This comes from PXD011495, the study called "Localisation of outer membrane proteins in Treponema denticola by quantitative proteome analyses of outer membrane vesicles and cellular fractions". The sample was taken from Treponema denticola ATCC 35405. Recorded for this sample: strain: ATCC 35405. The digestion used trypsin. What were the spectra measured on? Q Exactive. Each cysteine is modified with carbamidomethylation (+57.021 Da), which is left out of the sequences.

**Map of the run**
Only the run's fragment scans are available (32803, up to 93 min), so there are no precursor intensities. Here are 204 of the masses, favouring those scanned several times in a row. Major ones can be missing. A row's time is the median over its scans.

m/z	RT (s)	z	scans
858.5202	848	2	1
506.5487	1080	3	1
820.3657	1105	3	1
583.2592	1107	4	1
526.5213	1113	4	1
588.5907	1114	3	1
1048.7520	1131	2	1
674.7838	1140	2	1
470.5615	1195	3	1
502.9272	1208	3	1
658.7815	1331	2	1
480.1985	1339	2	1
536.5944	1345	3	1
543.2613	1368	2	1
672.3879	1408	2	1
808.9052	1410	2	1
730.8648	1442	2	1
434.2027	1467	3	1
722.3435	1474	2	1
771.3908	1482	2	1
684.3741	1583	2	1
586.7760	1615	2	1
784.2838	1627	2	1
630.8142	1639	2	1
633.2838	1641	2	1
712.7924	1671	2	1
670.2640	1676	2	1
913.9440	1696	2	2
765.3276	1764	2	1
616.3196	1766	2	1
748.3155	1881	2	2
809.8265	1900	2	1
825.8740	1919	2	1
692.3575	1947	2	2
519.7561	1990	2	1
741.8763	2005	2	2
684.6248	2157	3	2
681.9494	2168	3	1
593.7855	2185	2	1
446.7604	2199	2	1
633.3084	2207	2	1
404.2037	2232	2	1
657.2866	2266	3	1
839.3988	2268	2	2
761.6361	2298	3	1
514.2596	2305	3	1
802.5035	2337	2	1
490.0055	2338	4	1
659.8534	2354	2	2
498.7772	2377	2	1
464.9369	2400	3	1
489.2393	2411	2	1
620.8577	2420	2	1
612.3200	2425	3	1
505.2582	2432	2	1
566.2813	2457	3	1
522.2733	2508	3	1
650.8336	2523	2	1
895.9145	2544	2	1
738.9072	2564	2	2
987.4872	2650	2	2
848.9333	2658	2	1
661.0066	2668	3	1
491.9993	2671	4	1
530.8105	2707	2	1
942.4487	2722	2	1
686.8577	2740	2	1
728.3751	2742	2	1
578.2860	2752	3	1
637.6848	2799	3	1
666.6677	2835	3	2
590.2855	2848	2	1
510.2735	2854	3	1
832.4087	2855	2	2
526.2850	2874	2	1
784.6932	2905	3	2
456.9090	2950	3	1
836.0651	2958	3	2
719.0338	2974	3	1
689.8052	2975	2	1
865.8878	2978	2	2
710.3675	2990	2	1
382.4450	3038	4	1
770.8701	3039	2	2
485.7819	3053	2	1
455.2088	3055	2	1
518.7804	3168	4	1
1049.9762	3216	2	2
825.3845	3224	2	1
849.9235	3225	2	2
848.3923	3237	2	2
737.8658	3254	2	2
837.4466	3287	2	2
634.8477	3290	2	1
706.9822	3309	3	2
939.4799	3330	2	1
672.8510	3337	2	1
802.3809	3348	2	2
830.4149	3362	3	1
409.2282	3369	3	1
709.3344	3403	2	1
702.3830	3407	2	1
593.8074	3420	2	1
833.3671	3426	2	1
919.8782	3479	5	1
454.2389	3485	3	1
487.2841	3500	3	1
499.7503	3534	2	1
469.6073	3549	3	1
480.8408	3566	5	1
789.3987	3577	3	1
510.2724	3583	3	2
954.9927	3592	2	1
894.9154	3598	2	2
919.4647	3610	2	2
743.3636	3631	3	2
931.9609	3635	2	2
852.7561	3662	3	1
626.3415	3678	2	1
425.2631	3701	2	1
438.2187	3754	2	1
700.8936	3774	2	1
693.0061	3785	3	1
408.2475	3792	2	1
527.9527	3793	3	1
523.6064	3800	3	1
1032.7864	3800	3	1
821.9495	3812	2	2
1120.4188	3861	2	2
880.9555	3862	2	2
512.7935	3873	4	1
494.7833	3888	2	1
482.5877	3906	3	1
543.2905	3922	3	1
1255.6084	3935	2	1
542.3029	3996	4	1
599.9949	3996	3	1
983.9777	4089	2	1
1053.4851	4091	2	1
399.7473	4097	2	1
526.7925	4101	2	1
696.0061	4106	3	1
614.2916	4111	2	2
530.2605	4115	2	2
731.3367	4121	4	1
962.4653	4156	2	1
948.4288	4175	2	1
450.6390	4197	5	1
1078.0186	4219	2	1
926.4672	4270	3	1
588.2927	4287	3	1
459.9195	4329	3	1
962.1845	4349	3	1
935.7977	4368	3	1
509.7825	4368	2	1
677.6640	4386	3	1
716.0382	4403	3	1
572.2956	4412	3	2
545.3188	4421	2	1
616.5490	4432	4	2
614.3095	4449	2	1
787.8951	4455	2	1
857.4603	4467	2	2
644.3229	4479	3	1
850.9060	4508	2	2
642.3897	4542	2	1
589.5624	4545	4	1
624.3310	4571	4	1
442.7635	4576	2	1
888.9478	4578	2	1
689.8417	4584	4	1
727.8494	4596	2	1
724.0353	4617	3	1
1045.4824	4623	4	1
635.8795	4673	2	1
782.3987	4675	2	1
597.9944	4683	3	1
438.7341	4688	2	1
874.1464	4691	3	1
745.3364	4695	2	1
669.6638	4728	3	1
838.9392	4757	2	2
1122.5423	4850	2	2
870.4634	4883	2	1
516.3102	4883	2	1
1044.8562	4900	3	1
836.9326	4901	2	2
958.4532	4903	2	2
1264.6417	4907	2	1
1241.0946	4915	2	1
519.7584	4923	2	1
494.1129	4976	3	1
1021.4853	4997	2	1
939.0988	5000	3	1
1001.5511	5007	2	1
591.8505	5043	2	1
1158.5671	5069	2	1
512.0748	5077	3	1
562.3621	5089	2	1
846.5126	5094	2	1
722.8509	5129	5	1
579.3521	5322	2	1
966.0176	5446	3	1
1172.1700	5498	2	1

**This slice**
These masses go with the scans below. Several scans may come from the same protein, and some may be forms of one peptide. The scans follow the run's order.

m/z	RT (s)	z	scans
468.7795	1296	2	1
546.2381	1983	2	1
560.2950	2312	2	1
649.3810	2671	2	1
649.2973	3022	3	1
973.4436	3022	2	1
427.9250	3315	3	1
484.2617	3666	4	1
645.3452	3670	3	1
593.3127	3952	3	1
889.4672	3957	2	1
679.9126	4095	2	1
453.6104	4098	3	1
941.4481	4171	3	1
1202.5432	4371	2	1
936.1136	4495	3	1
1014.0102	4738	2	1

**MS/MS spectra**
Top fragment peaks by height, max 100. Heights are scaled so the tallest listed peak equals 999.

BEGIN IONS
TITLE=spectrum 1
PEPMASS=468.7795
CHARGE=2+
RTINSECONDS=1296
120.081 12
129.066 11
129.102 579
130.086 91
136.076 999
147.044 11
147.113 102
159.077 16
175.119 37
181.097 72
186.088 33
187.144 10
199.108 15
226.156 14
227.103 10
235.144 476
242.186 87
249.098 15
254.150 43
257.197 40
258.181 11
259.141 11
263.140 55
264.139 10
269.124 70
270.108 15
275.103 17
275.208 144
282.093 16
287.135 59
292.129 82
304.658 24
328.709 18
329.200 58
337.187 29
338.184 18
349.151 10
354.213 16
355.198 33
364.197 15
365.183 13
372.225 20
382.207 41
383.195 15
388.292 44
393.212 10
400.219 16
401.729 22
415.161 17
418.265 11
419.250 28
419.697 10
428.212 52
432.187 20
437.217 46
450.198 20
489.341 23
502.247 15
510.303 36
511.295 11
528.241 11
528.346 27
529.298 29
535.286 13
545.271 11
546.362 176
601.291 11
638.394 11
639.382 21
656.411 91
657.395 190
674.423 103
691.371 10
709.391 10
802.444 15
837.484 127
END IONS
Assignment: VYQGTLKK, probability 0.99
Protein: Elongation factor G 2 (fusA2, Q73NV3)
Explained peaks: 147.113 y_1+, 275.208 y_2+, 388.292 y_3+, 489.341 y_4+, 546.362 y_5+, 674.423 y_6+, 837.484 y_7+, 419.250 y_7++, 263.140 b_2+, 129.102 y_1-H2O+, 130.086 y_1-NH3+, 257.197 y_2-H2O+, 258.181 y_2-NH3+, 528.346 y_5-H2O+, 656.411 y_6-H2O+, 657.395 y_6-NH3+, 328.709 y_6-H2O++, 329.200 y_6-NH3++, 235.144 a_2+, 159.077 int(GT), 186.088 int(QG), 242.186 int(LK), 269.124 int(QGT-H2O), 287.135 int(QGT), 292.129 int(YQ), 349.151 int(YQG), 400.219 int(QGTL), 450.198 int(YQGT), 136.076 immonium Y

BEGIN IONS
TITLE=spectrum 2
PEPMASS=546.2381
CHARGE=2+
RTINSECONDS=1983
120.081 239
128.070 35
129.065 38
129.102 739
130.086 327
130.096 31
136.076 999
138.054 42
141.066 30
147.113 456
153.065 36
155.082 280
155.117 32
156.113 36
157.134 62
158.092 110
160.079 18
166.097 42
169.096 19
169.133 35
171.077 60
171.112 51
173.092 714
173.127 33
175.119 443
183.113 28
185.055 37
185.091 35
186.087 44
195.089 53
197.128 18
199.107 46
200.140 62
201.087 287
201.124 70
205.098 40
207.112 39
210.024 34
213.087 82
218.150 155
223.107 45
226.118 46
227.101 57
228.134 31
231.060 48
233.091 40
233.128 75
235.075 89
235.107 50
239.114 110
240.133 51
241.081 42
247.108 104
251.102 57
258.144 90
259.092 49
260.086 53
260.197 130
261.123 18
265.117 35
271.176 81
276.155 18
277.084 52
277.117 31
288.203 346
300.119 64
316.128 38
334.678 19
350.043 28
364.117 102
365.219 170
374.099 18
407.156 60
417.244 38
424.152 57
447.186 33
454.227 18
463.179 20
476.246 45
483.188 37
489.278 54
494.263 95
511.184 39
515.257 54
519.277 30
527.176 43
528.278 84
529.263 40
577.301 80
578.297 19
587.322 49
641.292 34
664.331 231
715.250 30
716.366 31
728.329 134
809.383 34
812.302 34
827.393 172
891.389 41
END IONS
Assignment: AEYSM[+15.9949]EFAK, probability 0.99
Protein: Elongation factor G 2 (fusA2, Q73NV3)
Explained peaks: 147.113 y_1+, 218.150 y_2+, 365.219 y_3+, 494.263 y_4+, 641.292 y_5+, 728.329 y_6+, 891.389 y_7+, 201.087 b_2+, 129.102 y_1-H2O+, 130.086 y_1-NH3+, 200.140 y_2-H2O+, 201.124 y_2-NH3+, 476.246 y_4-H2O+, 577.301 y_5-CH4SO+, 664.331 y_6-CH4SO+, 827.393 y_7-CH4SO+, 173.092 a_2+, 364.117 int(SM[+15.9949]E), 424.152 int(M[+15.9949]EF), 511.184 int(SM[+15.9949]EF), 120.081 immonium F, 136.076 immonium Y

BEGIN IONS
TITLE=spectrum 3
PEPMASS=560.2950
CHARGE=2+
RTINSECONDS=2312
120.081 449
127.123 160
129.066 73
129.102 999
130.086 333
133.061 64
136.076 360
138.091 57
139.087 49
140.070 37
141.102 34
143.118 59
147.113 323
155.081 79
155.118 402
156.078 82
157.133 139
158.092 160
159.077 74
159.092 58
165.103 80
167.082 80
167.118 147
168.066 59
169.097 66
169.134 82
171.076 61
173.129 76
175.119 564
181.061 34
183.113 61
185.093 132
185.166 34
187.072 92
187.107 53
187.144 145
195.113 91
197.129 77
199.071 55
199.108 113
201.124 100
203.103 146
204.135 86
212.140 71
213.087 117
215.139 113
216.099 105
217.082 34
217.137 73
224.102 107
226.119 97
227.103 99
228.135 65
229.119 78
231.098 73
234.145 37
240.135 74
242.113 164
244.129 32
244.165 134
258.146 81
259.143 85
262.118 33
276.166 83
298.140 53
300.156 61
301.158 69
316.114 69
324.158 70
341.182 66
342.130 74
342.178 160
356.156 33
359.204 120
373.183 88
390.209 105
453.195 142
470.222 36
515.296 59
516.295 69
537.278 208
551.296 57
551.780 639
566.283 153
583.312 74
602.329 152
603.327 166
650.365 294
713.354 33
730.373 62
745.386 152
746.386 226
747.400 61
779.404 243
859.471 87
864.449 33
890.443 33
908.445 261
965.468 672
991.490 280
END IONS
Assignment: [+26.0157]-KGEELFNTR, probability 0.90
Protein: Elongation factor G 2 (fusA2, Q73NV3)
Explained peaks: 175.119 y_1+, 276.166 y_2+, 390.209 y_3+, 537.278 y_4+, 650.365 y_5+, 779.404 y_6+, 908.445 y_7+, 965.468 y_8+, 155.118 b_1+, 212.140 b_2+, 341.182 b_3+, 470.222 b_4+, 583.312 b_5+, 730.373 b_6+, 158.092 y_1-NH3+, 259.143 y_2-NH3+, 373.183 y_3-NH3+, 890.443 y_7-H2O+, 195.113 b_2-NH3+, 324.158 b_3-NH3+, 453.195 b_4-NH3+, 227.103 b_4-NH3++, 566.283 b_5-NH3+, 713.354 b_6-NH3+, 127.123 a_1+, 551.296 prec-H2O++, 551.780 prec-NH3++, 159.077 int(GE-CO), 187.072 int(GE), 216.099 int(NT), 262.118 int(FN), 316.114 int(GEE), 120.081 immonium F

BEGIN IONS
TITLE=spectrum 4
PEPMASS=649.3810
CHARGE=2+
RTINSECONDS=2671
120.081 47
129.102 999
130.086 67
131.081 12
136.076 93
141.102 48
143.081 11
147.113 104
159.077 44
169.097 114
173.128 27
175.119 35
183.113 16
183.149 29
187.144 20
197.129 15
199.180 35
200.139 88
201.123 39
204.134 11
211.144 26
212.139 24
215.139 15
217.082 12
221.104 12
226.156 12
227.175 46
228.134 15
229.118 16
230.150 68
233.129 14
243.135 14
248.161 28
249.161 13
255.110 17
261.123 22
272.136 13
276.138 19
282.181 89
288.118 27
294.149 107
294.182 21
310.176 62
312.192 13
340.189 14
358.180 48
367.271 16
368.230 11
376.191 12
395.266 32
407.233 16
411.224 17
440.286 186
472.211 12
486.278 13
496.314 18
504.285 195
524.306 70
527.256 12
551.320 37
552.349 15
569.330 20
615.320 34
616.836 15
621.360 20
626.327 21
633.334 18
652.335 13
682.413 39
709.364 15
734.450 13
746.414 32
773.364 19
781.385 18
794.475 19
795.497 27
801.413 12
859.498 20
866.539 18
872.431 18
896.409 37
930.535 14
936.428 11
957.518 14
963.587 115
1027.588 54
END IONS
Assignment: AAKPAILEPIM[+15.9949]K, probability 0.99
Protein: Elongation factor G 2 (fusA2, Q73NV3)
Explained peaks: 147.113 y_1+, 294.149 y_2+, 407.233 y_3+, 504.285 y_4+, 633.334 y_5+, 746.414 y_6+, 859.498 y_7+, 930.535 y_8+, 1027.588 y_9+, 143.081 b_2+, 368.230 b_4+, 552.349 b_6+, 794.475 b_8+, 129.102 y_1-H2O+, 130.086 y_1-NH3+, 230.150 y_2-CH4SO+, 276.138 y_2-H2O+, 440.286 y_4-CH4SO+, 486.278 y_4-H2O+, 569.330 y_5-CH4SO+, 615.320 y_5-H2O+, 682.413 y_6-CH4SO+, 795.497 y_7-CH4SO+, 866.539 y_8-CH4SO+, 963.587 y_9-CH4SO+

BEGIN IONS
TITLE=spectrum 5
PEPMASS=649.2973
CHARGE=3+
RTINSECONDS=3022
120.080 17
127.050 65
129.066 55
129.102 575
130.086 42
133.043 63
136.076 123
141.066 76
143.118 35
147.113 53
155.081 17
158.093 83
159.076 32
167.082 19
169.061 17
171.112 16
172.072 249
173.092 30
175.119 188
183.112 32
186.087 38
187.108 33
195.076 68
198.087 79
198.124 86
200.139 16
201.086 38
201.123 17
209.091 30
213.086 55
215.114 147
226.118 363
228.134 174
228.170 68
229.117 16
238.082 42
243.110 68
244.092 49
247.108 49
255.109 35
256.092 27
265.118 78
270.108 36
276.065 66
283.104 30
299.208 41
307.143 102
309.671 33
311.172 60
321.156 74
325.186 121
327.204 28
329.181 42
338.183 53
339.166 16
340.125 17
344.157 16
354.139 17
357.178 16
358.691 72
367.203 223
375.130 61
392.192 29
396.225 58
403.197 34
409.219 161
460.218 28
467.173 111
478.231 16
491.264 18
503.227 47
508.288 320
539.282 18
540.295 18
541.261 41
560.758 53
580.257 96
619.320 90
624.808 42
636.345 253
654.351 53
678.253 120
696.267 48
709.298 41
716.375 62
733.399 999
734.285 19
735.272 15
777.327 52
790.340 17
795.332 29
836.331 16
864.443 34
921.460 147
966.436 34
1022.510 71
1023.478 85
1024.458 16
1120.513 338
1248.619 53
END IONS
Assignment: EYKCDVETGMPQVAYR, probability 0.99
Protein: Elongation factor G 2 (fusA2, Q73NV3)
Explained peaks: 175.119 y_1+, 338.183 y_2+, 409.219 y_3+, 508.288 y_4+, 636.345 y_5+, 733.399 y_6+, 367.203 y_6++, 864.443 y_7+, 921.460 y_8+, 1022.510 y_9+, 696.267 b_5+, 795.332 b_6+, 158.093 y_1-NH3+, 321.156 y_2-NH3+, 392.192 y_3-NH3+, 491.264 y_4-NH3+, 619.320 y_5-NH3+, 716.375 y_6-NH3+, 358.691 y_6-NH3++, 403.197 b_3-H2O+, 678.253 b_5-H2O+, 340.125 b_5-NH3++, 777.327 b_6-H2O+, 265.118 a_2+, 141.066 int(TG-H2O), 143.118 int(VA-CO), 159.076 int(TG), 171.112 int(VA), 198.124 int(PQ-CO), 200.139 int(QV-CO), 201.123 int(VE-CO), 226.118 int(PQ), 228.134 int(QV), 229.117 int(VE), 276.065 int(CD), 325.186 int(PQV), 375.130 int(CDV), 396.225 int(PQVA), 503.227 int(KCDV), 133.043 immonium C(cam), 136.076 immonium Y

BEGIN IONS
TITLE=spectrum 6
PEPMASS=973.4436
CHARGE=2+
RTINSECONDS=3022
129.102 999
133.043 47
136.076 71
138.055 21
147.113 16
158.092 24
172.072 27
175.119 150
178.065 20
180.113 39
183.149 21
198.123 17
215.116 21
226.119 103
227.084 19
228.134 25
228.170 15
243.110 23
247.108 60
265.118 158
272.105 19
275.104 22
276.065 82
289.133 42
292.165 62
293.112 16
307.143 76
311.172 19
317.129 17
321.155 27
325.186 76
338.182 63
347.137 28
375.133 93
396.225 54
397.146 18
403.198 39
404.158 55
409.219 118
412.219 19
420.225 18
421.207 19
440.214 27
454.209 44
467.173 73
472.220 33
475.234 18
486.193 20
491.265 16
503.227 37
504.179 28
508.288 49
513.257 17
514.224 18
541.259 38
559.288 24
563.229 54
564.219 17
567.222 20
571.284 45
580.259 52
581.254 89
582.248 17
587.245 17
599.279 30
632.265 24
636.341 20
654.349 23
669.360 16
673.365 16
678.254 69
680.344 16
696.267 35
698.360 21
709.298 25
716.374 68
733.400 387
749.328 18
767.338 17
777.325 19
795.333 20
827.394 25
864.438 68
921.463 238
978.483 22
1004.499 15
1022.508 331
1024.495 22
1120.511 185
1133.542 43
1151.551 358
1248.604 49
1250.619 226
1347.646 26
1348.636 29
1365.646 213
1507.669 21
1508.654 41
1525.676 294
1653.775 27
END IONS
The same neutral mass as scan 5, at another charge and at about the same time. The peaks in common include scan 5's y_2+, y_3+, y_4+, y_5+, y_6+, y_7+, y_8+ and y_9+.
Assignment: EYKCDVETGMPQVAYR, probability 0.99
Protein: Elongation factor G 2 (fusA2, Q73NV3)
Explained peaks: 175.119 y_1+, 338.182 y_2+, 409.219 y_3+, 508.288 y_4+, 636.341 y_5+, 733.400 y_6+, 864.438 y_7+, 921.463 y_8+, 1022.508 y_9+, 1151.551 y_10+, 1250.619 y_11+, 1365.646 y_12+, 1525.676 y_13+, 1653.775 y_14+, 827.394 y_14++, 293.112 b_2+, 421.207 b_3+, 696.267 b_5+, 795.333 b_6+, 158.092 y_1-NH3+, 321.155 y_2-NH3+, 491.265 y_4-NH3+, 716.374 y_6-NH3+, 1004.499 y_9-H2O+, 1133.542 y_10-H2O+, 1347.646 y_12-H2O+, 1507.669 y_13-H2O+, 1508.654 y_13-NH3+, 275.104 b_2-H2O+, 403.198 b_3-H2O+, 563.229 b_4-H2O+, 678.254 b_5-H2O+, 777.325 b_6-H2O+, 265.118 a_2+, 767.338 a_6+, 198.123 int(PQ-CO), 226.119 int(PQ), 228.134 int(QV), 276.065 int(CD), 289.133 int(KC), 292.165 int(YK), 325.186 int(PQV), 375.133 int(CDV), 396.225 int(PQVA), 404.158 int(KCD), 503.227 int(KCDV), 504.179 int(CDVE), 559.288 int(PQVAY), 567.222 int(YKCD), 133.043 immonium C(cam), 136.076 immonium Y

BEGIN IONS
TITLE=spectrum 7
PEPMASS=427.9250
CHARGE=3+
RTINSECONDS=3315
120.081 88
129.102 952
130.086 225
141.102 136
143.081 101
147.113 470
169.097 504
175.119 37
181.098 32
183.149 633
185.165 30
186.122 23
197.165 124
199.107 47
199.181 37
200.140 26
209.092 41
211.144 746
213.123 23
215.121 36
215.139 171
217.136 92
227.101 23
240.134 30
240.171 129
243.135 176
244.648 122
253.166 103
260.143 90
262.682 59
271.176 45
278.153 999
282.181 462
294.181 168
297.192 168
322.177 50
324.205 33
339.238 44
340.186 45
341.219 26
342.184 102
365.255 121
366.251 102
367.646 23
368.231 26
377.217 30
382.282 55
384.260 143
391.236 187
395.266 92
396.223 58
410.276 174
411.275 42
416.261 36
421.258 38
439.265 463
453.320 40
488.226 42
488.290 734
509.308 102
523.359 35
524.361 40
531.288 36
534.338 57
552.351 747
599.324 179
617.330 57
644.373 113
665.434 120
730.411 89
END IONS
Relative to scan 4, the neutral mass is about 15.99 Da lighter. Shared peaks include that scan's b_2+, b_4+, b_6+ and y_1+. Moved by the same mass: scan 4's y_2+ to 278.153, y_3+ to 391.236, y_4+ to 488.290, y_5+ to 617.330, y_6+ to 730.411.
Assignment: AAKPAILEPIMK, probability 0.99
Protein: Elongation factor G 2 (fusA2, Q73NV3)
Explained peaks: 147.113 y_1+, 278.153 y_2+, 391.236 y_3+, 488.290 y_4+, 244.648 y_4++, 617.330 y_5+, 730.411 y_6+, 143.081 b_2+, 271.176 b_3+, 368.231 b_4+, 439.265 b_5+, 552.351 b_6+, 665.434 b_7+, 129.102 y_1-H2O+, 130.086 y_1-NH3+, 260.143 y_2-H2O+, 599.324 y_5-H2O+, 253.166 b_3-H2O+, 421.258 b_5-H2O+, 534.338 b_6-H2O+, 141.102 int(PA-CO), 169.097 int(PA), 183.149 int(PI-CO), 199.107 int(EP-CO), 200.140 int(AK), 209.092 int(EP-H2O), 211.144 int(PI), 215.139 int(LE-CO), 227.101 int(EP), 243.135 int(LE), 282.181 int(PAI), 297.192 int(AKP), 322.177 int(LEP-H2O), 340.186 int(LEP), 342.184 int(PIM), 395.266 int(PAIL), 410.276 int(KPAI)

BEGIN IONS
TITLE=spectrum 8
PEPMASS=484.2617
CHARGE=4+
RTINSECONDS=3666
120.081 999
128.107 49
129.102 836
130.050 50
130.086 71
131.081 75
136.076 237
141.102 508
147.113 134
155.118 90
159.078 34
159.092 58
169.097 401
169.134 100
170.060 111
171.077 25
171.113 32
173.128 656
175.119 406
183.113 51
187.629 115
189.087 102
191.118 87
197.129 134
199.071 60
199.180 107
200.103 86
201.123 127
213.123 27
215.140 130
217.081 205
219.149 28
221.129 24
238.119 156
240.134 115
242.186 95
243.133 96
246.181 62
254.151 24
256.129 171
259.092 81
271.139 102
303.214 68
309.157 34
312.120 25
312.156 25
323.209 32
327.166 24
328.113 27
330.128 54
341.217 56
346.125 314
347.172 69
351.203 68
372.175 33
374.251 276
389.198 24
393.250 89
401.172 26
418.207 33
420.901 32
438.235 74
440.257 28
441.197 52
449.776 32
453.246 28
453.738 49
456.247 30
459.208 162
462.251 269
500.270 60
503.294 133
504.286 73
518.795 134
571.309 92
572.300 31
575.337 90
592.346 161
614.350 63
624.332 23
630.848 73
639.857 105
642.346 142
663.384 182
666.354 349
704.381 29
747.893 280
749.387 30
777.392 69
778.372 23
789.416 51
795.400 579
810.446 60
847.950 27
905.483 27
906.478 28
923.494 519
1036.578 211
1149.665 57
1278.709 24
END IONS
Assignment: APASISEELIKEYEAKR, probability 0.99
Protein: Elongation factor G 2 (fusA2, Q73NV3)
Explained peaks: 175.119 y_1+, 303.214 y_2+, 374.251 y_3+, 187.629 y_3++, 503.294 y_4+, 666.354 y_5+, 795.400 y_6+, 923.494 y_7+, 462.251 y_7++, 1036.578 y_8+, 518.795 y_8++, 1149.665 y_9+, 575.337 y_9++, 1278.709 y_10+, 639.857 y_10++, 704.381 y_11++, 747.893 y_12++, 847.950 y_14++, 169.097 b_2+, 240.134 b_3+, 327.166 b_4+, 777.392 y_6-H2O+, 778.372 y_6-NH3+, 389.198 y_6-H2O++, 905.483 y_7-H2O+, 453.246 y_7-H2O++, 453.738 y_7-NH3++, 630.848 y_10-H2O++, 309.157 b_4-H2O+, 141.102 a_2+, 131.081 int(AS-CO), 159.078 int(AS), 173.128 int(SI-CO), 183.113 int(SI-H2O), 189.087 int(SE-CO), 199.071 int(SE-H2O), 201.123 int(SI), 215.140 int(EL-CO), 217.081 int(SE), 238.119 int(PAS-H2O), 242.186 int(IK), 243.133 int(EL), 256.129 int(PAS), 259.092 int(EE), 328.113 int(SEE-H2O), 346.125 int(SEE), 372.175 int(EEL), 456.247 int(PASIS), 459.208 int(ISEE), 136.076 immonium Y, 906.478 y_7-H2O+ 13C

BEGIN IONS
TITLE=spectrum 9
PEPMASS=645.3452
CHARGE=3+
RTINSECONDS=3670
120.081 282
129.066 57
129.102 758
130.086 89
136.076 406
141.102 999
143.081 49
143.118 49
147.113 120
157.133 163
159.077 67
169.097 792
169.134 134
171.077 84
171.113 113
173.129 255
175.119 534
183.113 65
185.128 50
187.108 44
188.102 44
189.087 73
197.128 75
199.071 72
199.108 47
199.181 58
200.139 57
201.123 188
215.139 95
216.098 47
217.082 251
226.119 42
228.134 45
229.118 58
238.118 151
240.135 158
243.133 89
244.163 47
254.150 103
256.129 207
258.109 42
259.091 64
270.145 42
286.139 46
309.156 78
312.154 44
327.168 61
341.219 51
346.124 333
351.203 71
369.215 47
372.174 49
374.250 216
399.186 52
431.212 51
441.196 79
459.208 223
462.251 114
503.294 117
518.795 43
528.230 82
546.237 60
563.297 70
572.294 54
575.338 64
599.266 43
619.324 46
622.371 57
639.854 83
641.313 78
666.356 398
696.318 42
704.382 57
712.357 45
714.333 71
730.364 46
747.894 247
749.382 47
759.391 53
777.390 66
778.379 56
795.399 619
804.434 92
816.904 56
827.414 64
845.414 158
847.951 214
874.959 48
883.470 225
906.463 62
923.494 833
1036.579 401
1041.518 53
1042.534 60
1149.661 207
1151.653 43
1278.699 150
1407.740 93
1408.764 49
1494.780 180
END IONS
Same neutral mass as scan 8, at another charge and at about the same time. Shared peaks include that scan's y_8++, y_9+, y_9++, y_10+, y_10++, y_11++, y_12++ and y_14++.
Assignment: APASISEELIKEYEAKR, probability 0.99
Protein: Elongation factor G 2 (fusA2, Q73NV3)
Explained peaks: 175.119 y_1+, 374.250 y_3+, 503.294 y_4+, 666.356 y_5+, 795.399 y_6+, 923.494 y_7+, 462.251 y_7++, 1036.579 y_8+, 518.795 y_8++, 1149.661 y_9+, 575.338 y_9++, 1278.699 y_10+, 639.854 y_10++, 1407.740 y_11+, 704.382 y_11++, 1494.780 y_12+, 747.894 y_12++, 804.434 y_13++, 847.951 y_14++, 883.470 y_15++, 169.097 b_2+, 240.135 b_3+, 327.168 b_4+, 777.390 y_6-H2O+, 778.379 y_6-NH3+, 906.463 y_7-NH3+, 874.959 y_15-NH3++, 309.156 b_4-H2O+, 141.102 a_2+, 159.077 int(AS), 173.129 int(SI-CO), 183.113 int(SI-H2O), 189.087 int(SE-CO), 199.071 int(SE-H2O), 200.139 int(AK), 201.123 int(SI), 215.139 int(EL-CO), 217.082 int(SE), 238.118 int(PAS-H2O), 243.133 int(EL), 256.129 int(PAS), 259.091 int(EE), 346.124 int(SEE), 369.215 int(PASI), 372.174 int(EEL), 459.208 int(ISEE), 136.076 immonium Y

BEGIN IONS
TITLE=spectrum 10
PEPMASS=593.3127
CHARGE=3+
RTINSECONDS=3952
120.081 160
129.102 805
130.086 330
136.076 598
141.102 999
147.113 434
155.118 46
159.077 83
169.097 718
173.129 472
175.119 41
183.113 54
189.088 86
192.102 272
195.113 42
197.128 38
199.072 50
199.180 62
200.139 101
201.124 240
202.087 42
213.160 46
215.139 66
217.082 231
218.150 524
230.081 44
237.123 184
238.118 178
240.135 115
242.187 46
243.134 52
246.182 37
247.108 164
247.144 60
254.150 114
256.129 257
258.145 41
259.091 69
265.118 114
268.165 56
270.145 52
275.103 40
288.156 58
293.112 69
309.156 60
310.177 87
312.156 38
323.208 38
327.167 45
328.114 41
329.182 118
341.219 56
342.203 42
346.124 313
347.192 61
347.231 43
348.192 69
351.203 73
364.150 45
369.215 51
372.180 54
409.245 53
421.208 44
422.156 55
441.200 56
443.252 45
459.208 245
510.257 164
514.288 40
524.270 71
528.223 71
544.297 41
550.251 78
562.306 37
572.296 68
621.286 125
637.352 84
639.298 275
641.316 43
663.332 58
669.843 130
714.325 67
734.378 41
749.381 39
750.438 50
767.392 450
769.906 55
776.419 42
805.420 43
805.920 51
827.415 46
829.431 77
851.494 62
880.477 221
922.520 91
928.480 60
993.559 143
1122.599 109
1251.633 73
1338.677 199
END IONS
Relative to scan 9, the neutral mass is about 156.10 Da lighter. The peaks in common include that scan's b_2+, b_3+ and b_4+. Moved by the same mass: that scan's y_3+ to 218.150 (y_2+ here), y_4+ to 347.192 (y_3+ here), y_5+ to 510.257 (y_4+ here), y_6+ to 639.298 (y_5+ here), y_7+ to 767.392 (y_6+ here).
Assignment: APASISEELIKEYEAK, probability 0.99
Protein: Elongation factor G 2 (fusA2, Q73NV3)
Explained peaks: 147.113 y_1+, 218.150 y_2+, 347.192 y_3+, 510.257 y_4+, 639.298 y_5+, 767.392 y_6+, 880.477 y_7+, 993.559 y_8+, 1122.599 y_9+, 1338.677 y_11+, 669.843 y_11++, 769.906 y_13++, 805.420 y_14++, 169.097 b_2+, 240.135 b_3+, 327.167 b_4+, 129.102 y_1-H2O+, 130.086 y_1-NH3+, 200.139 y_2-H2O+, 201.124 y_2-NH3+, 329.182 y_3-H2O+, 621.286 y_5-H2O+, 749.381 y_6-H2O+, 309.156 b_4-H2O+, 141.102 a_2+, 159.077 int(AS), 189.088 int(SE-CO), 199.072 int(SE-H2O), 215.139 int(EL-CO), 217.082 int(SE), 238.118 int(PAS-H2O), 242.187 int(IK), 243.134 int(EL), 256.129 int(PAS), 258.145 int(KE), 259.091 int(EE), 270.145 int(SIS-H2O), 275.103 int(EY-H2O), 288.156 int(SIS), 293.112 int(EY), 328.114 int(SEE-H2O), 346.124 int(SEE), 364.150 int(YEA), 369.215 int(PASI), 421.208 int(KEY), 422.156 int(EYE), 459.208 int(ISEE), 550.251 int(KEYE), 136.076 immonium Y, 805.920 y_14++ 13C
Probably co-isolated: YTATLLDVYK (2+, m/z 593.82): 265.118 b_2+, 310.177 y_2+, 409.245 y_3+, 524.270 y_4+, 637.352 y_5+, 750.438 y_6+, 922.520 y_8+

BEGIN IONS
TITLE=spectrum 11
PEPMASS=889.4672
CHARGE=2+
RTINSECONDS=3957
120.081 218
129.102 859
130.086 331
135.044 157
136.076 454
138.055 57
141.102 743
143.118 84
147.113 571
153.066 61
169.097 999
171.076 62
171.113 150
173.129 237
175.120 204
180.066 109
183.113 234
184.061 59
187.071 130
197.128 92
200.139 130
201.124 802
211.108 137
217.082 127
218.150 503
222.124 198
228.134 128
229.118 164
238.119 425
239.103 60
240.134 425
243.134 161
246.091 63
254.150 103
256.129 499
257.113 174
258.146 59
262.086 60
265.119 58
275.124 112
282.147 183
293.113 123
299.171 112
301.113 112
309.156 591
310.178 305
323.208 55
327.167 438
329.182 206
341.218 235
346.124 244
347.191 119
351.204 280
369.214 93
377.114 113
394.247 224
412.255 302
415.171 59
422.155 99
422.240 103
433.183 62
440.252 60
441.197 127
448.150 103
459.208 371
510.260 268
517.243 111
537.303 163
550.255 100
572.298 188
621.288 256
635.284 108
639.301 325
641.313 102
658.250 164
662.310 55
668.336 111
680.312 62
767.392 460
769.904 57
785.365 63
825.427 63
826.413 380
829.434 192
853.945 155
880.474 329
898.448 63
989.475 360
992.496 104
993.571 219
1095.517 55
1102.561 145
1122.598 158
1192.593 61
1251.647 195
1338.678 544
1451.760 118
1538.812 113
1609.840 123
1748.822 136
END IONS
The same neutral mass as scan 10, in a different charge state and at about the same time. The peaks in common include scan 10's y_4+, y_5+, y_6+, y_7+, y_8+, y_9+, y_11+ and y_13++.
Assignment: APASISEELIKEYEAK, probability 0.99
Protein: Elongation factor G 2 (fusA2, Q73NV3)
Explained peaks: 147.113 y_1+, 218.150 y_2+, 347.191 y_3+, 510.260 y_4+, 639.301 y_5+, 767.392 y_6+, 880.474 y_7+, 993.571 y_8+, 1122.598 y_9+, 1251.647 y_10+, 1338.678 y_11+, 1451.760 y_12+, 1538.812 y_13+, 769.904 y_13++, 1609.840 y_14+, 853.945 y_15++, 169.097 b_2+, 240.134 b_3+, 327.167 b_4+, 440.252 b_5+, 785.365 b_8+, 898.448 b_9+, 129.102 y_1-H2O+, 130.086 y_1-NH3+, 200.139 y_2-H2O+, 201.124 y_2-NH3+, 329.182 y_3-H2O+, 621.288 y_5-H2O+, 222.124 b_3-H2O+, 309.156 b_4-H2O+, 422.240 b_5-H2O+, 141.102 a_2+, 299.171 a_4+, 412.255 a_5+, 217.082 int(SE), 238.119 int(PAS-H2O), 243.134 int(EL), 256.129 int(PAS), 258.146 int(KE), 265.119 int(EY-CO), 293.113 int(EY), 346.124 int(SEE), 369.214 int(PASI), 422.155 int(EYE), 459.208 int(ISEE), 550.255 int(KEYE), 136.076 immonium Y

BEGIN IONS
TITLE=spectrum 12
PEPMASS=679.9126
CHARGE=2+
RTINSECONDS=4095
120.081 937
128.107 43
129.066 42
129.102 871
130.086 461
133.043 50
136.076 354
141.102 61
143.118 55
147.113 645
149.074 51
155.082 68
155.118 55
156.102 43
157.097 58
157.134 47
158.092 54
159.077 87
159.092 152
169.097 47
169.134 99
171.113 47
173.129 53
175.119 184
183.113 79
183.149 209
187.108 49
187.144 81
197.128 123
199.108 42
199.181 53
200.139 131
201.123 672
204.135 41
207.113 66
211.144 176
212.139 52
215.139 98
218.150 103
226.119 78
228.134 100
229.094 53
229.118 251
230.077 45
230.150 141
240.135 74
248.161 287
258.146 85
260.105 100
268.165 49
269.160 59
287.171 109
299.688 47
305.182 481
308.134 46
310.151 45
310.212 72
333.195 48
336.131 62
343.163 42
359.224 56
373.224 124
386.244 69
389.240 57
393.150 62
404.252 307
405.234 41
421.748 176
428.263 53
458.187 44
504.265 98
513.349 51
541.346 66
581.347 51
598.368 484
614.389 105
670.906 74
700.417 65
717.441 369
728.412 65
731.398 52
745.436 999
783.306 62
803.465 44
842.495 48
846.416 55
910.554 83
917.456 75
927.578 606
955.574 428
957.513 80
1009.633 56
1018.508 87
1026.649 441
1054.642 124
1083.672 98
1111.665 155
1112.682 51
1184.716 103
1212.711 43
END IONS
Assignment: RGTLIGFPIVGTK, probability 0.99
Protein: Elongation factor G 2 (fusA2, Q73NV3)
Explained peaks: 147.113 y_1+, 248.161 y_2+, 305.182 y_3+, 404.252 y_4+, 614.389 y_6+, 428.263 b_4+, 541.346 b_5+, 598.368 b_6+, 299.688 b_6++, 745.436 b_7+, 373.224 b_7++, 842.495 b_8+, 421.748 b_8++, 955.574 b_9+, 1054.642 b_10+, 1111.665 b_11+, 1212.711 b_12+, 129.102 y_1-H2O+, 130.086 y_1-NH3+, 230.150 y_2-H2O+, 287.171 y_3-H2O+, 386.244 y_4-H2O+, 1184.716 y_12-H2O+, 581.347 b_6-NH3+, 728.412 b_7-NH3+, 513.349 a_5+, 717.441 a_7+, 927.578 a_9+, 1026.649 a_10+, 1083.672 a_11+, 670.906 prec-H2O++, 143.118 int(IG-CO), 157.097 int(VG), 159.077 int(GT), 171.113 int(IG), 183.149 int(PI-CO), 187.144 int(TL-CO), 197.128 int(TL-H2O), 211.144 int(PI), 215.139 int(TL), 240.135 int(VGT-H2O), 258.146 int(VGT), 310.212 int(PIV), 120.081 immonium F

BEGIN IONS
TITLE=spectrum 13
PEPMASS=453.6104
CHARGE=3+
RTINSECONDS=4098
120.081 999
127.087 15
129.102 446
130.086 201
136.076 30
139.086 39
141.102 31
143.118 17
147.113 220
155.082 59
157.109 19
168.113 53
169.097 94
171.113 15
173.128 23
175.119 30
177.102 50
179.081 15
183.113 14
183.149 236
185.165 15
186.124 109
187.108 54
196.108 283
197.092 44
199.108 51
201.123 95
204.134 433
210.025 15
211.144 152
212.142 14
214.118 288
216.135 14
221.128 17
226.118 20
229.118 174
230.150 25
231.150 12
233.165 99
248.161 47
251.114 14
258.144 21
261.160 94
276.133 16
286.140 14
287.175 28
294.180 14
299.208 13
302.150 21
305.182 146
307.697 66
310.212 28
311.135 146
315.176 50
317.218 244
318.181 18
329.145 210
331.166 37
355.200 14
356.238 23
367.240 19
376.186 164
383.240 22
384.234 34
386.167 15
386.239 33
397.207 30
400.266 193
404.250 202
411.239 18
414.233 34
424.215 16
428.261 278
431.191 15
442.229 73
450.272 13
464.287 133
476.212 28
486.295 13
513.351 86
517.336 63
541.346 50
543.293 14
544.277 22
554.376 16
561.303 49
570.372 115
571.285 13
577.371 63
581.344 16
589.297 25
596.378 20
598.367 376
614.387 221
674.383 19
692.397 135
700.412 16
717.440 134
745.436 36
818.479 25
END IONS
Same neutral mass as scan 12, in a different charge state and at about the same time. Recurring here: that scan's b_5+, b_6+, b_7+, y_1+, y_2+, y_3+, y_4+ and y_6+.
Assignment: RGTLIGFPIVGTK, probability 0.99
Protein: Elongation factor G 2 (fusA2, Q73NV3)
Explained peaks: 147.113 y_1+, 248.161 y_2+, 305.182 y_3+, 404.250 y_4+, 517.336 y_5+, 614.387 y_6+, 307.697 y_6++, 818.479 y_8+, 315.176 b_3+, 428.261 b_4+, 541.346 b_5+, 598.367 b_6+, 745.436 b_7+, 129.102 y_1-H2O+, 130.086 y_1-NH3+, 230.150 y_2-H2O+, 386.239 y_4-H2O+, 596.378 y_6-H2O+, 411.239 b_4-NH3+, 581.344 b_6-NH3+, 400.266 a_4+, 513.351 a_5+, 570.372 a_6+, 717.440 a_7+, 258.144 int(VGT), 302.150 int(GFP), 310.212 int(PIV), 318.181 int(IGF), 120.081 immonium F

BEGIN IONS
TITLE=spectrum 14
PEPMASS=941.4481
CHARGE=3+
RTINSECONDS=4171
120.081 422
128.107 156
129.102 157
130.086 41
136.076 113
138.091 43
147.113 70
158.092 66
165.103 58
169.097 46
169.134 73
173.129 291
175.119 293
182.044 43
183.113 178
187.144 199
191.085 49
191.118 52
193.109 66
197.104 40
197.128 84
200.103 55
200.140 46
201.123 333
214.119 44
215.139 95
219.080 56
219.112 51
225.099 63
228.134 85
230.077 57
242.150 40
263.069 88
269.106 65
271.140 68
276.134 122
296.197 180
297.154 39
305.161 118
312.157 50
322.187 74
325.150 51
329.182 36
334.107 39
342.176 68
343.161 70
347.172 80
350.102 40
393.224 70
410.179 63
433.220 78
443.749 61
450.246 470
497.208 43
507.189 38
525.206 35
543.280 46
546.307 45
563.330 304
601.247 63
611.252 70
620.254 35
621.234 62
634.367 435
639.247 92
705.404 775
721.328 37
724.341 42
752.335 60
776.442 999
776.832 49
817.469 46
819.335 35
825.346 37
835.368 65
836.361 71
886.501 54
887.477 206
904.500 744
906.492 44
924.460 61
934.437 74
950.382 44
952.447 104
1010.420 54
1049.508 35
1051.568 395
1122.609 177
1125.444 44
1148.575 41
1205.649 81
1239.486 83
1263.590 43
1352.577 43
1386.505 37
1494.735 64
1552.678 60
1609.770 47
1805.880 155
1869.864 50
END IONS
Assignment: VTINDGQSHPVDSSDM[+15.9949]AFQAAAIGAFR via the M+1 peak, probability 0.99
Protein: Elongation factor G 2 (fusA2, Q73NV3)
Explained peaks: 175.119 y_1+, 322.187 y_2+, 393.224 y_3+, 450.246 y_4+, 563.330 y_5+, 634.367 y_6+, 705.404 y_7+, 776.442 y_8+, 904.500 y_9+, 1051.568 y_10+, 1122.609 y_11+, 1869.864 y_18+, 201.123 b_2+, 543.280 b_5+, 952.447 b_9+, 1049.508 b_10+, 1148.575 b_11+, 1263.590 b_12+, 1552.678 b_15+, 158.092 y_1-NH3+, 305.161 y_2-NH3+, 433.220 y_4-NH3+, 546.307 y_5-NH3+, 887.477 y_9-NH3+, 1205.649 y_12-CH4SO+, 1494.735 y_15-CH4SO+, 1609.770 y_16-CH4SO+, 1805.880 y_18-CH4SO+, 183.113 b_2-H2O+, 296.197 b_3-H2O+, 934.437 b_9-H2O+, 173.129 a_2+, 169.134 int(PV-CO), 187.144 int(TI-CO), 191.085 int(M[+15.9949]A-CO), 191.118 int(AF-CO), 197.104 int(SH-CO), 197.128 int(PV), 200.103 int(QA), 200.140 int(IN-CO), 214.119 int(AAA), 215.139 int(TI), 219.080 int(M[+15.9949]A), 219.112 int(AF), 225.099 int(SH), 228.134 int(IN), 230.077 int(ND), 242.150 int(AIG), 263.069 int(DM[+15.9949]), 271.140 int(QAA), 276.134 int(FQ), 312.157 int(PVD), 329.182 int(TIN), 334.107 int(DM[+15.9949]A), 342.176 int(QAAA), 343.161 int(IND), 347.172 int(AFQ), 350.102 int(SDM[+15.9949]), 410.179 int(GQSH), 601.247 int(PVDSSD), 120.081 immonium F

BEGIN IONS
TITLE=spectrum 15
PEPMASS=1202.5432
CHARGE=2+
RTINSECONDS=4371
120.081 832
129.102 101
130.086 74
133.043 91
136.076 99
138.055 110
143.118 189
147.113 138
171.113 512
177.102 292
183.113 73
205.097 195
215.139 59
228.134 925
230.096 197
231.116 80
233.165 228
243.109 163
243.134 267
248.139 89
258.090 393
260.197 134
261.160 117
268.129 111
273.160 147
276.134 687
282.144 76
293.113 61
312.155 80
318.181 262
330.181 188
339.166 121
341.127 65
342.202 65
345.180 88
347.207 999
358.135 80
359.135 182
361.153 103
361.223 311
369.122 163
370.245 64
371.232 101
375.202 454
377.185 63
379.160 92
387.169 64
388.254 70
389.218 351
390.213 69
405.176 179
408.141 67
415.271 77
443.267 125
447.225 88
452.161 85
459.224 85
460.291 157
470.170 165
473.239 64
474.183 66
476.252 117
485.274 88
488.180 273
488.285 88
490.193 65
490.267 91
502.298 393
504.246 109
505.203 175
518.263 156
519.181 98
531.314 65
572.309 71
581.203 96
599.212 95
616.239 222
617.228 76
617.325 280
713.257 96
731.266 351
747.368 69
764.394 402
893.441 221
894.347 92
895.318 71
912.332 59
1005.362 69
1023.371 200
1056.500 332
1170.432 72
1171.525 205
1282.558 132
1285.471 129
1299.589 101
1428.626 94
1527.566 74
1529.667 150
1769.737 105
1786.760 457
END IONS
Assignment: VAGFIEPCTEQDYEFDNQIK via the M+1 peak, probability 0.99
Protein: Elongation factor G 2 (fusA2, Q73NV3)
Explained peaks: 147.113 y_1+, 260.197 y_2+, 388.254 y_3+, 502.298 y_4+, 764.394 y_6+, 893.441 y_7+, 1056.500 y_8+, 1171.525 y_9+, 1299.589 y_10+, 1428.626 y_11+, 1529.667 y_12+, 171.113 b_2+, 228.134 b_3+, 375.202 b_4+, 488.285 b_5+, 617.325 b_6+, 1786.760 b_15+, 129.102 y_1-H2O+, 130.086 y_1-NH3+, 370.245 y_3-H2O+, 371.232 y_3-NH3+, 485.274 y_4-NH3+, 747.368 y_6-NH3+, 1282.558 y_10-NH3+, 1769.737 b_15-NH3+, 143.118 a_2+, 347.207 a_4+, 460.291 a_5+, 276.134 int(AGF), 318.181 int(GFI), 358.135 int(DNQ), 389.218 int(AGFI), 408.141 int(DYE), 447.225 int(GFIE), 474.183 int(TEQD), 488.180 int(EPCT), 505.203 int(FDNQ), 616.239 int(PCTEQ), 731.266 int(PCTEQD), 120.081 immonium F, 133.043 immonium C(cam), 136.076 immonium Y

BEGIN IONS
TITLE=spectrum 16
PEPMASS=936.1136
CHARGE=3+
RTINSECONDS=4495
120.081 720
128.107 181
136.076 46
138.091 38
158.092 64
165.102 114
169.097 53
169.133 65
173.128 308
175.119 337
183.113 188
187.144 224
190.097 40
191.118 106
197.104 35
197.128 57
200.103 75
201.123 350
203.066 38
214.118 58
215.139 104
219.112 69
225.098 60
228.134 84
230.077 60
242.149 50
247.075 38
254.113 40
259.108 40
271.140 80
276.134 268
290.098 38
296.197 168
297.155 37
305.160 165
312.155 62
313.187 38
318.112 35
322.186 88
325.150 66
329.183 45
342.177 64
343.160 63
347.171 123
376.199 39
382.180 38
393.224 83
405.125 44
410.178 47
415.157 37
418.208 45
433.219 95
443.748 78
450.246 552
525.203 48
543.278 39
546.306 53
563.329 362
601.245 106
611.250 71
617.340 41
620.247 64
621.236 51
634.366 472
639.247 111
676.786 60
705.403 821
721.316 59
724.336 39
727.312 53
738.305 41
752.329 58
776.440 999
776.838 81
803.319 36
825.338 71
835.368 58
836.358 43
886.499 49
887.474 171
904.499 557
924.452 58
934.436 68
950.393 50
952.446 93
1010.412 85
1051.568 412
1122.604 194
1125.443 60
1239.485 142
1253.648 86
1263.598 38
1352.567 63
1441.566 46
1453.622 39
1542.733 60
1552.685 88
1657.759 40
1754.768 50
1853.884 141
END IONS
Assignment: VTINDGQSHPVDSSDMAFQAAAIGAFR via the M+1 peak, probability 0.99
Protein: Elongation factor G 2 (fusA2, Q73NV3)
Explained peaks: 175.119 y_1+, 322.186 y_2+, 393.224 y_3+, 450.246 y_4+, 563.329 y_5+, 634.366 y_6+, 705.403 y_7+, 776.440 y_8+, 904.499 y_9+, 1051.568 y_10+, 1122.604 y_11+, 1253.648 y_12+, 1542.733 y_15+, 1657.759 y_16+, 1853.884 y_18+, 201.123 b_2+, 543.278 b_5+, 952.446 b_9+, 1263.598 b_12+, 1552.685 b_15+, 1754.768 b_17+, 158.092 y_1-NH3+, 305.160 y_2-NH3+, 376.199 y_3-NH3+, 433.219 y_4-NH3+, 546.306 y_5-NH3+, 617.340 y_6-NH3+, 887.474 y_9-NH3+, 183.113 b_2-H2O+, 296.197 b_3-H2O+, 934.436 b_9-H2O+, 173.128 a_2+, 924.452 a_9+, 169.133 int(PV-CO), 187.144 int(TI-CO), 191.118 int(AF-CO), 197.104 int(SH-CO), 197.128 int(PV), 200.103 int(QA), 203.066 int(DS), 214.118 int(AAA), 215.139 int(TI), 219.112 int(AF), 225.098 int(SH), 228.134 int(IN), 230.077 int(ND), 242.149 int(AIG), 247.075 int(DM), 271.140 int(QAA), 276.134 int(FQ), 290.098 int(DSS), 312.155 int(PVD), 313.187 int(AAIG), 318.112 int(DMA), 329.183 int(TIN), 342.177 int(QAAA), 343.160 int(IND), 347.171 int(AFQ), 405.125 int(DSSD), 410.178 int(GQSH), 415.157 int(NDGQ), 418.208 int(AFQA), 601.245 int(PVDSSD), 120.081 immonium F

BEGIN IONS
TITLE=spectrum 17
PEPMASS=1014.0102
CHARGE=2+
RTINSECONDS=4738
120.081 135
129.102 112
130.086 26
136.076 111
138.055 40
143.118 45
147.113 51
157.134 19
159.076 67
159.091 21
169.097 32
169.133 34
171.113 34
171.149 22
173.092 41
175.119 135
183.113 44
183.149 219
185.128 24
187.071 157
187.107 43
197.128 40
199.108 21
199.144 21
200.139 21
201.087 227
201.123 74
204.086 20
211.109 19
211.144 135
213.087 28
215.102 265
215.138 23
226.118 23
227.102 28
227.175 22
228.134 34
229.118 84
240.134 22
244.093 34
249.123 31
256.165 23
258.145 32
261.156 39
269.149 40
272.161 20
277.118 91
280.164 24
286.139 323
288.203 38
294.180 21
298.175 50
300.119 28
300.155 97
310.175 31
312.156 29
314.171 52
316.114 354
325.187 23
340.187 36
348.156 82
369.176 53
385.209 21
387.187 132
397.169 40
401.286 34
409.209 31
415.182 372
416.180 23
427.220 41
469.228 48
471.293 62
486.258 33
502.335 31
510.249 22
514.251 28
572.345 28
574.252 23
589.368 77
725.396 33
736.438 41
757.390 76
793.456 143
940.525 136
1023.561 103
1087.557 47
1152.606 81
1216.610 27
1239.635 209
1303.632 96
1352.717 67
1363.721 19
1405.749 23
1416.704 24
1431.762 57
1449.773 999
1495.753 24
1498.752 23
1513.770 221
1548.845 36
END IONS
Assignment: VDAEVPLSEM[+15.9949]FGFSTILR, probability 0.99
Protein: Elongation factor G 2 (fusA2, Q73NV3)
Explained peaks: 175.119 y_1+, 288.203 y_2+, 401.286 y_3+, 502.335 y_4+, 589.368 y_5+, 736.438 y_6+, 793.456 y_7+, 940.525 y_8+, 1087.557 y_9+, 1216.610 y_10+, 1303.632 y_11+, 1513.770 y_13+, 757.390 y_13++, 215.102 b_2+, 286.139 b_3+, 415.182 b_4+, 514.251 b_5+, 572.345 y_5-NH3+, 1023.561 y_9-CH4SO+, 1152.606 y_10-CH4SO+, 1239.635 y_11-CH4SO+, 1352.717 y_12-CH4SO+, 1449.773 y_13-CH4SO+, 1495.753 y_13-H2O+, 1548.845 y_14-CH4SO+, 397.169 b_4-H2O+, 187.107 a_2+, 258.145 a_3+, 387.187 a_4+, 486.258 a_5+, 280.164 int(PLS-H2O), 298.175 int(PLS), 300.155 int(AEV), 316.114 int(DAE), 427.220 int(PLSE), 574.252 int(PLSEM[+15.9949]), 120.081 immonium F

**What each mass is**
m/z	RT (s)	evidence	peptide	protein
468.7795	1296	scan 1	VYQGTLKK	fusA2
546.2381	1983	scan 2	AEYSM[+15.9949]EFAK	fusA2
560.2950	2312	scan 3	[+26.0157]-KGEELFNTR	fusA2
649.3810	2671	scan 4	AAKPAILEPIM[+15.9949]K	fusA2
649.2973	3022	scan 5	EYKCDVETGMPQVAYR	fusA2
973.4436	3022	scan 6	EYKCDVETGMPQVAYR	fusA2
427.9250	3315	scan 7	AAKPAILEPIMK	fusA2
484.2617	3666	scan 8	APASISEELIKEYEAKR	fusA2
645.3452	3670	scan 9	APASISEELIKEYEAKR	fusA2
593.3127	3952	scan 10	APASISEELIKEYEAK	fusA2
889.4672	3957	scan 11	APASISEELIKEYEAK	fusA2
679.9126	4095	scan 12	RGTLIGFPIVGTK	fusA2
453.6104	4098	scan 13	RGTLIGFPIVGTK	fusA2
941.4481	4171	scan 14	VTINDGQSHPVDSSDM[+15.9949]AFQAAAIGAFR via the M+1 peak	fusA2
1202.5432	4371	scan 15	VAGFIEPCTEQDYEFDNQIK via the M+1 peak	fusA2
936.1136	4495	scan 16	VTINDGQSHPVDSSDMAFQAAAIGAFR via the M+1 peak	fusA2
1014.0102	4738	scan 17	VDAEVPLSEM[+15.9949]FGFSTILR	fusA2

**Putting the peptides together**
- Scans 1, 2, 3, 4, 5, 6, 7, 8, 9, 10, 11, 12, 13, 14, 15, 16 and 17: 11 peptides of Elongation factor G 2 (fusA2, Q73NV3). These scans cover residues 328-343, 465-480, 506-525, 547-586, 591-602, 638-655, 662-670 and 674-690 of its 695 residues.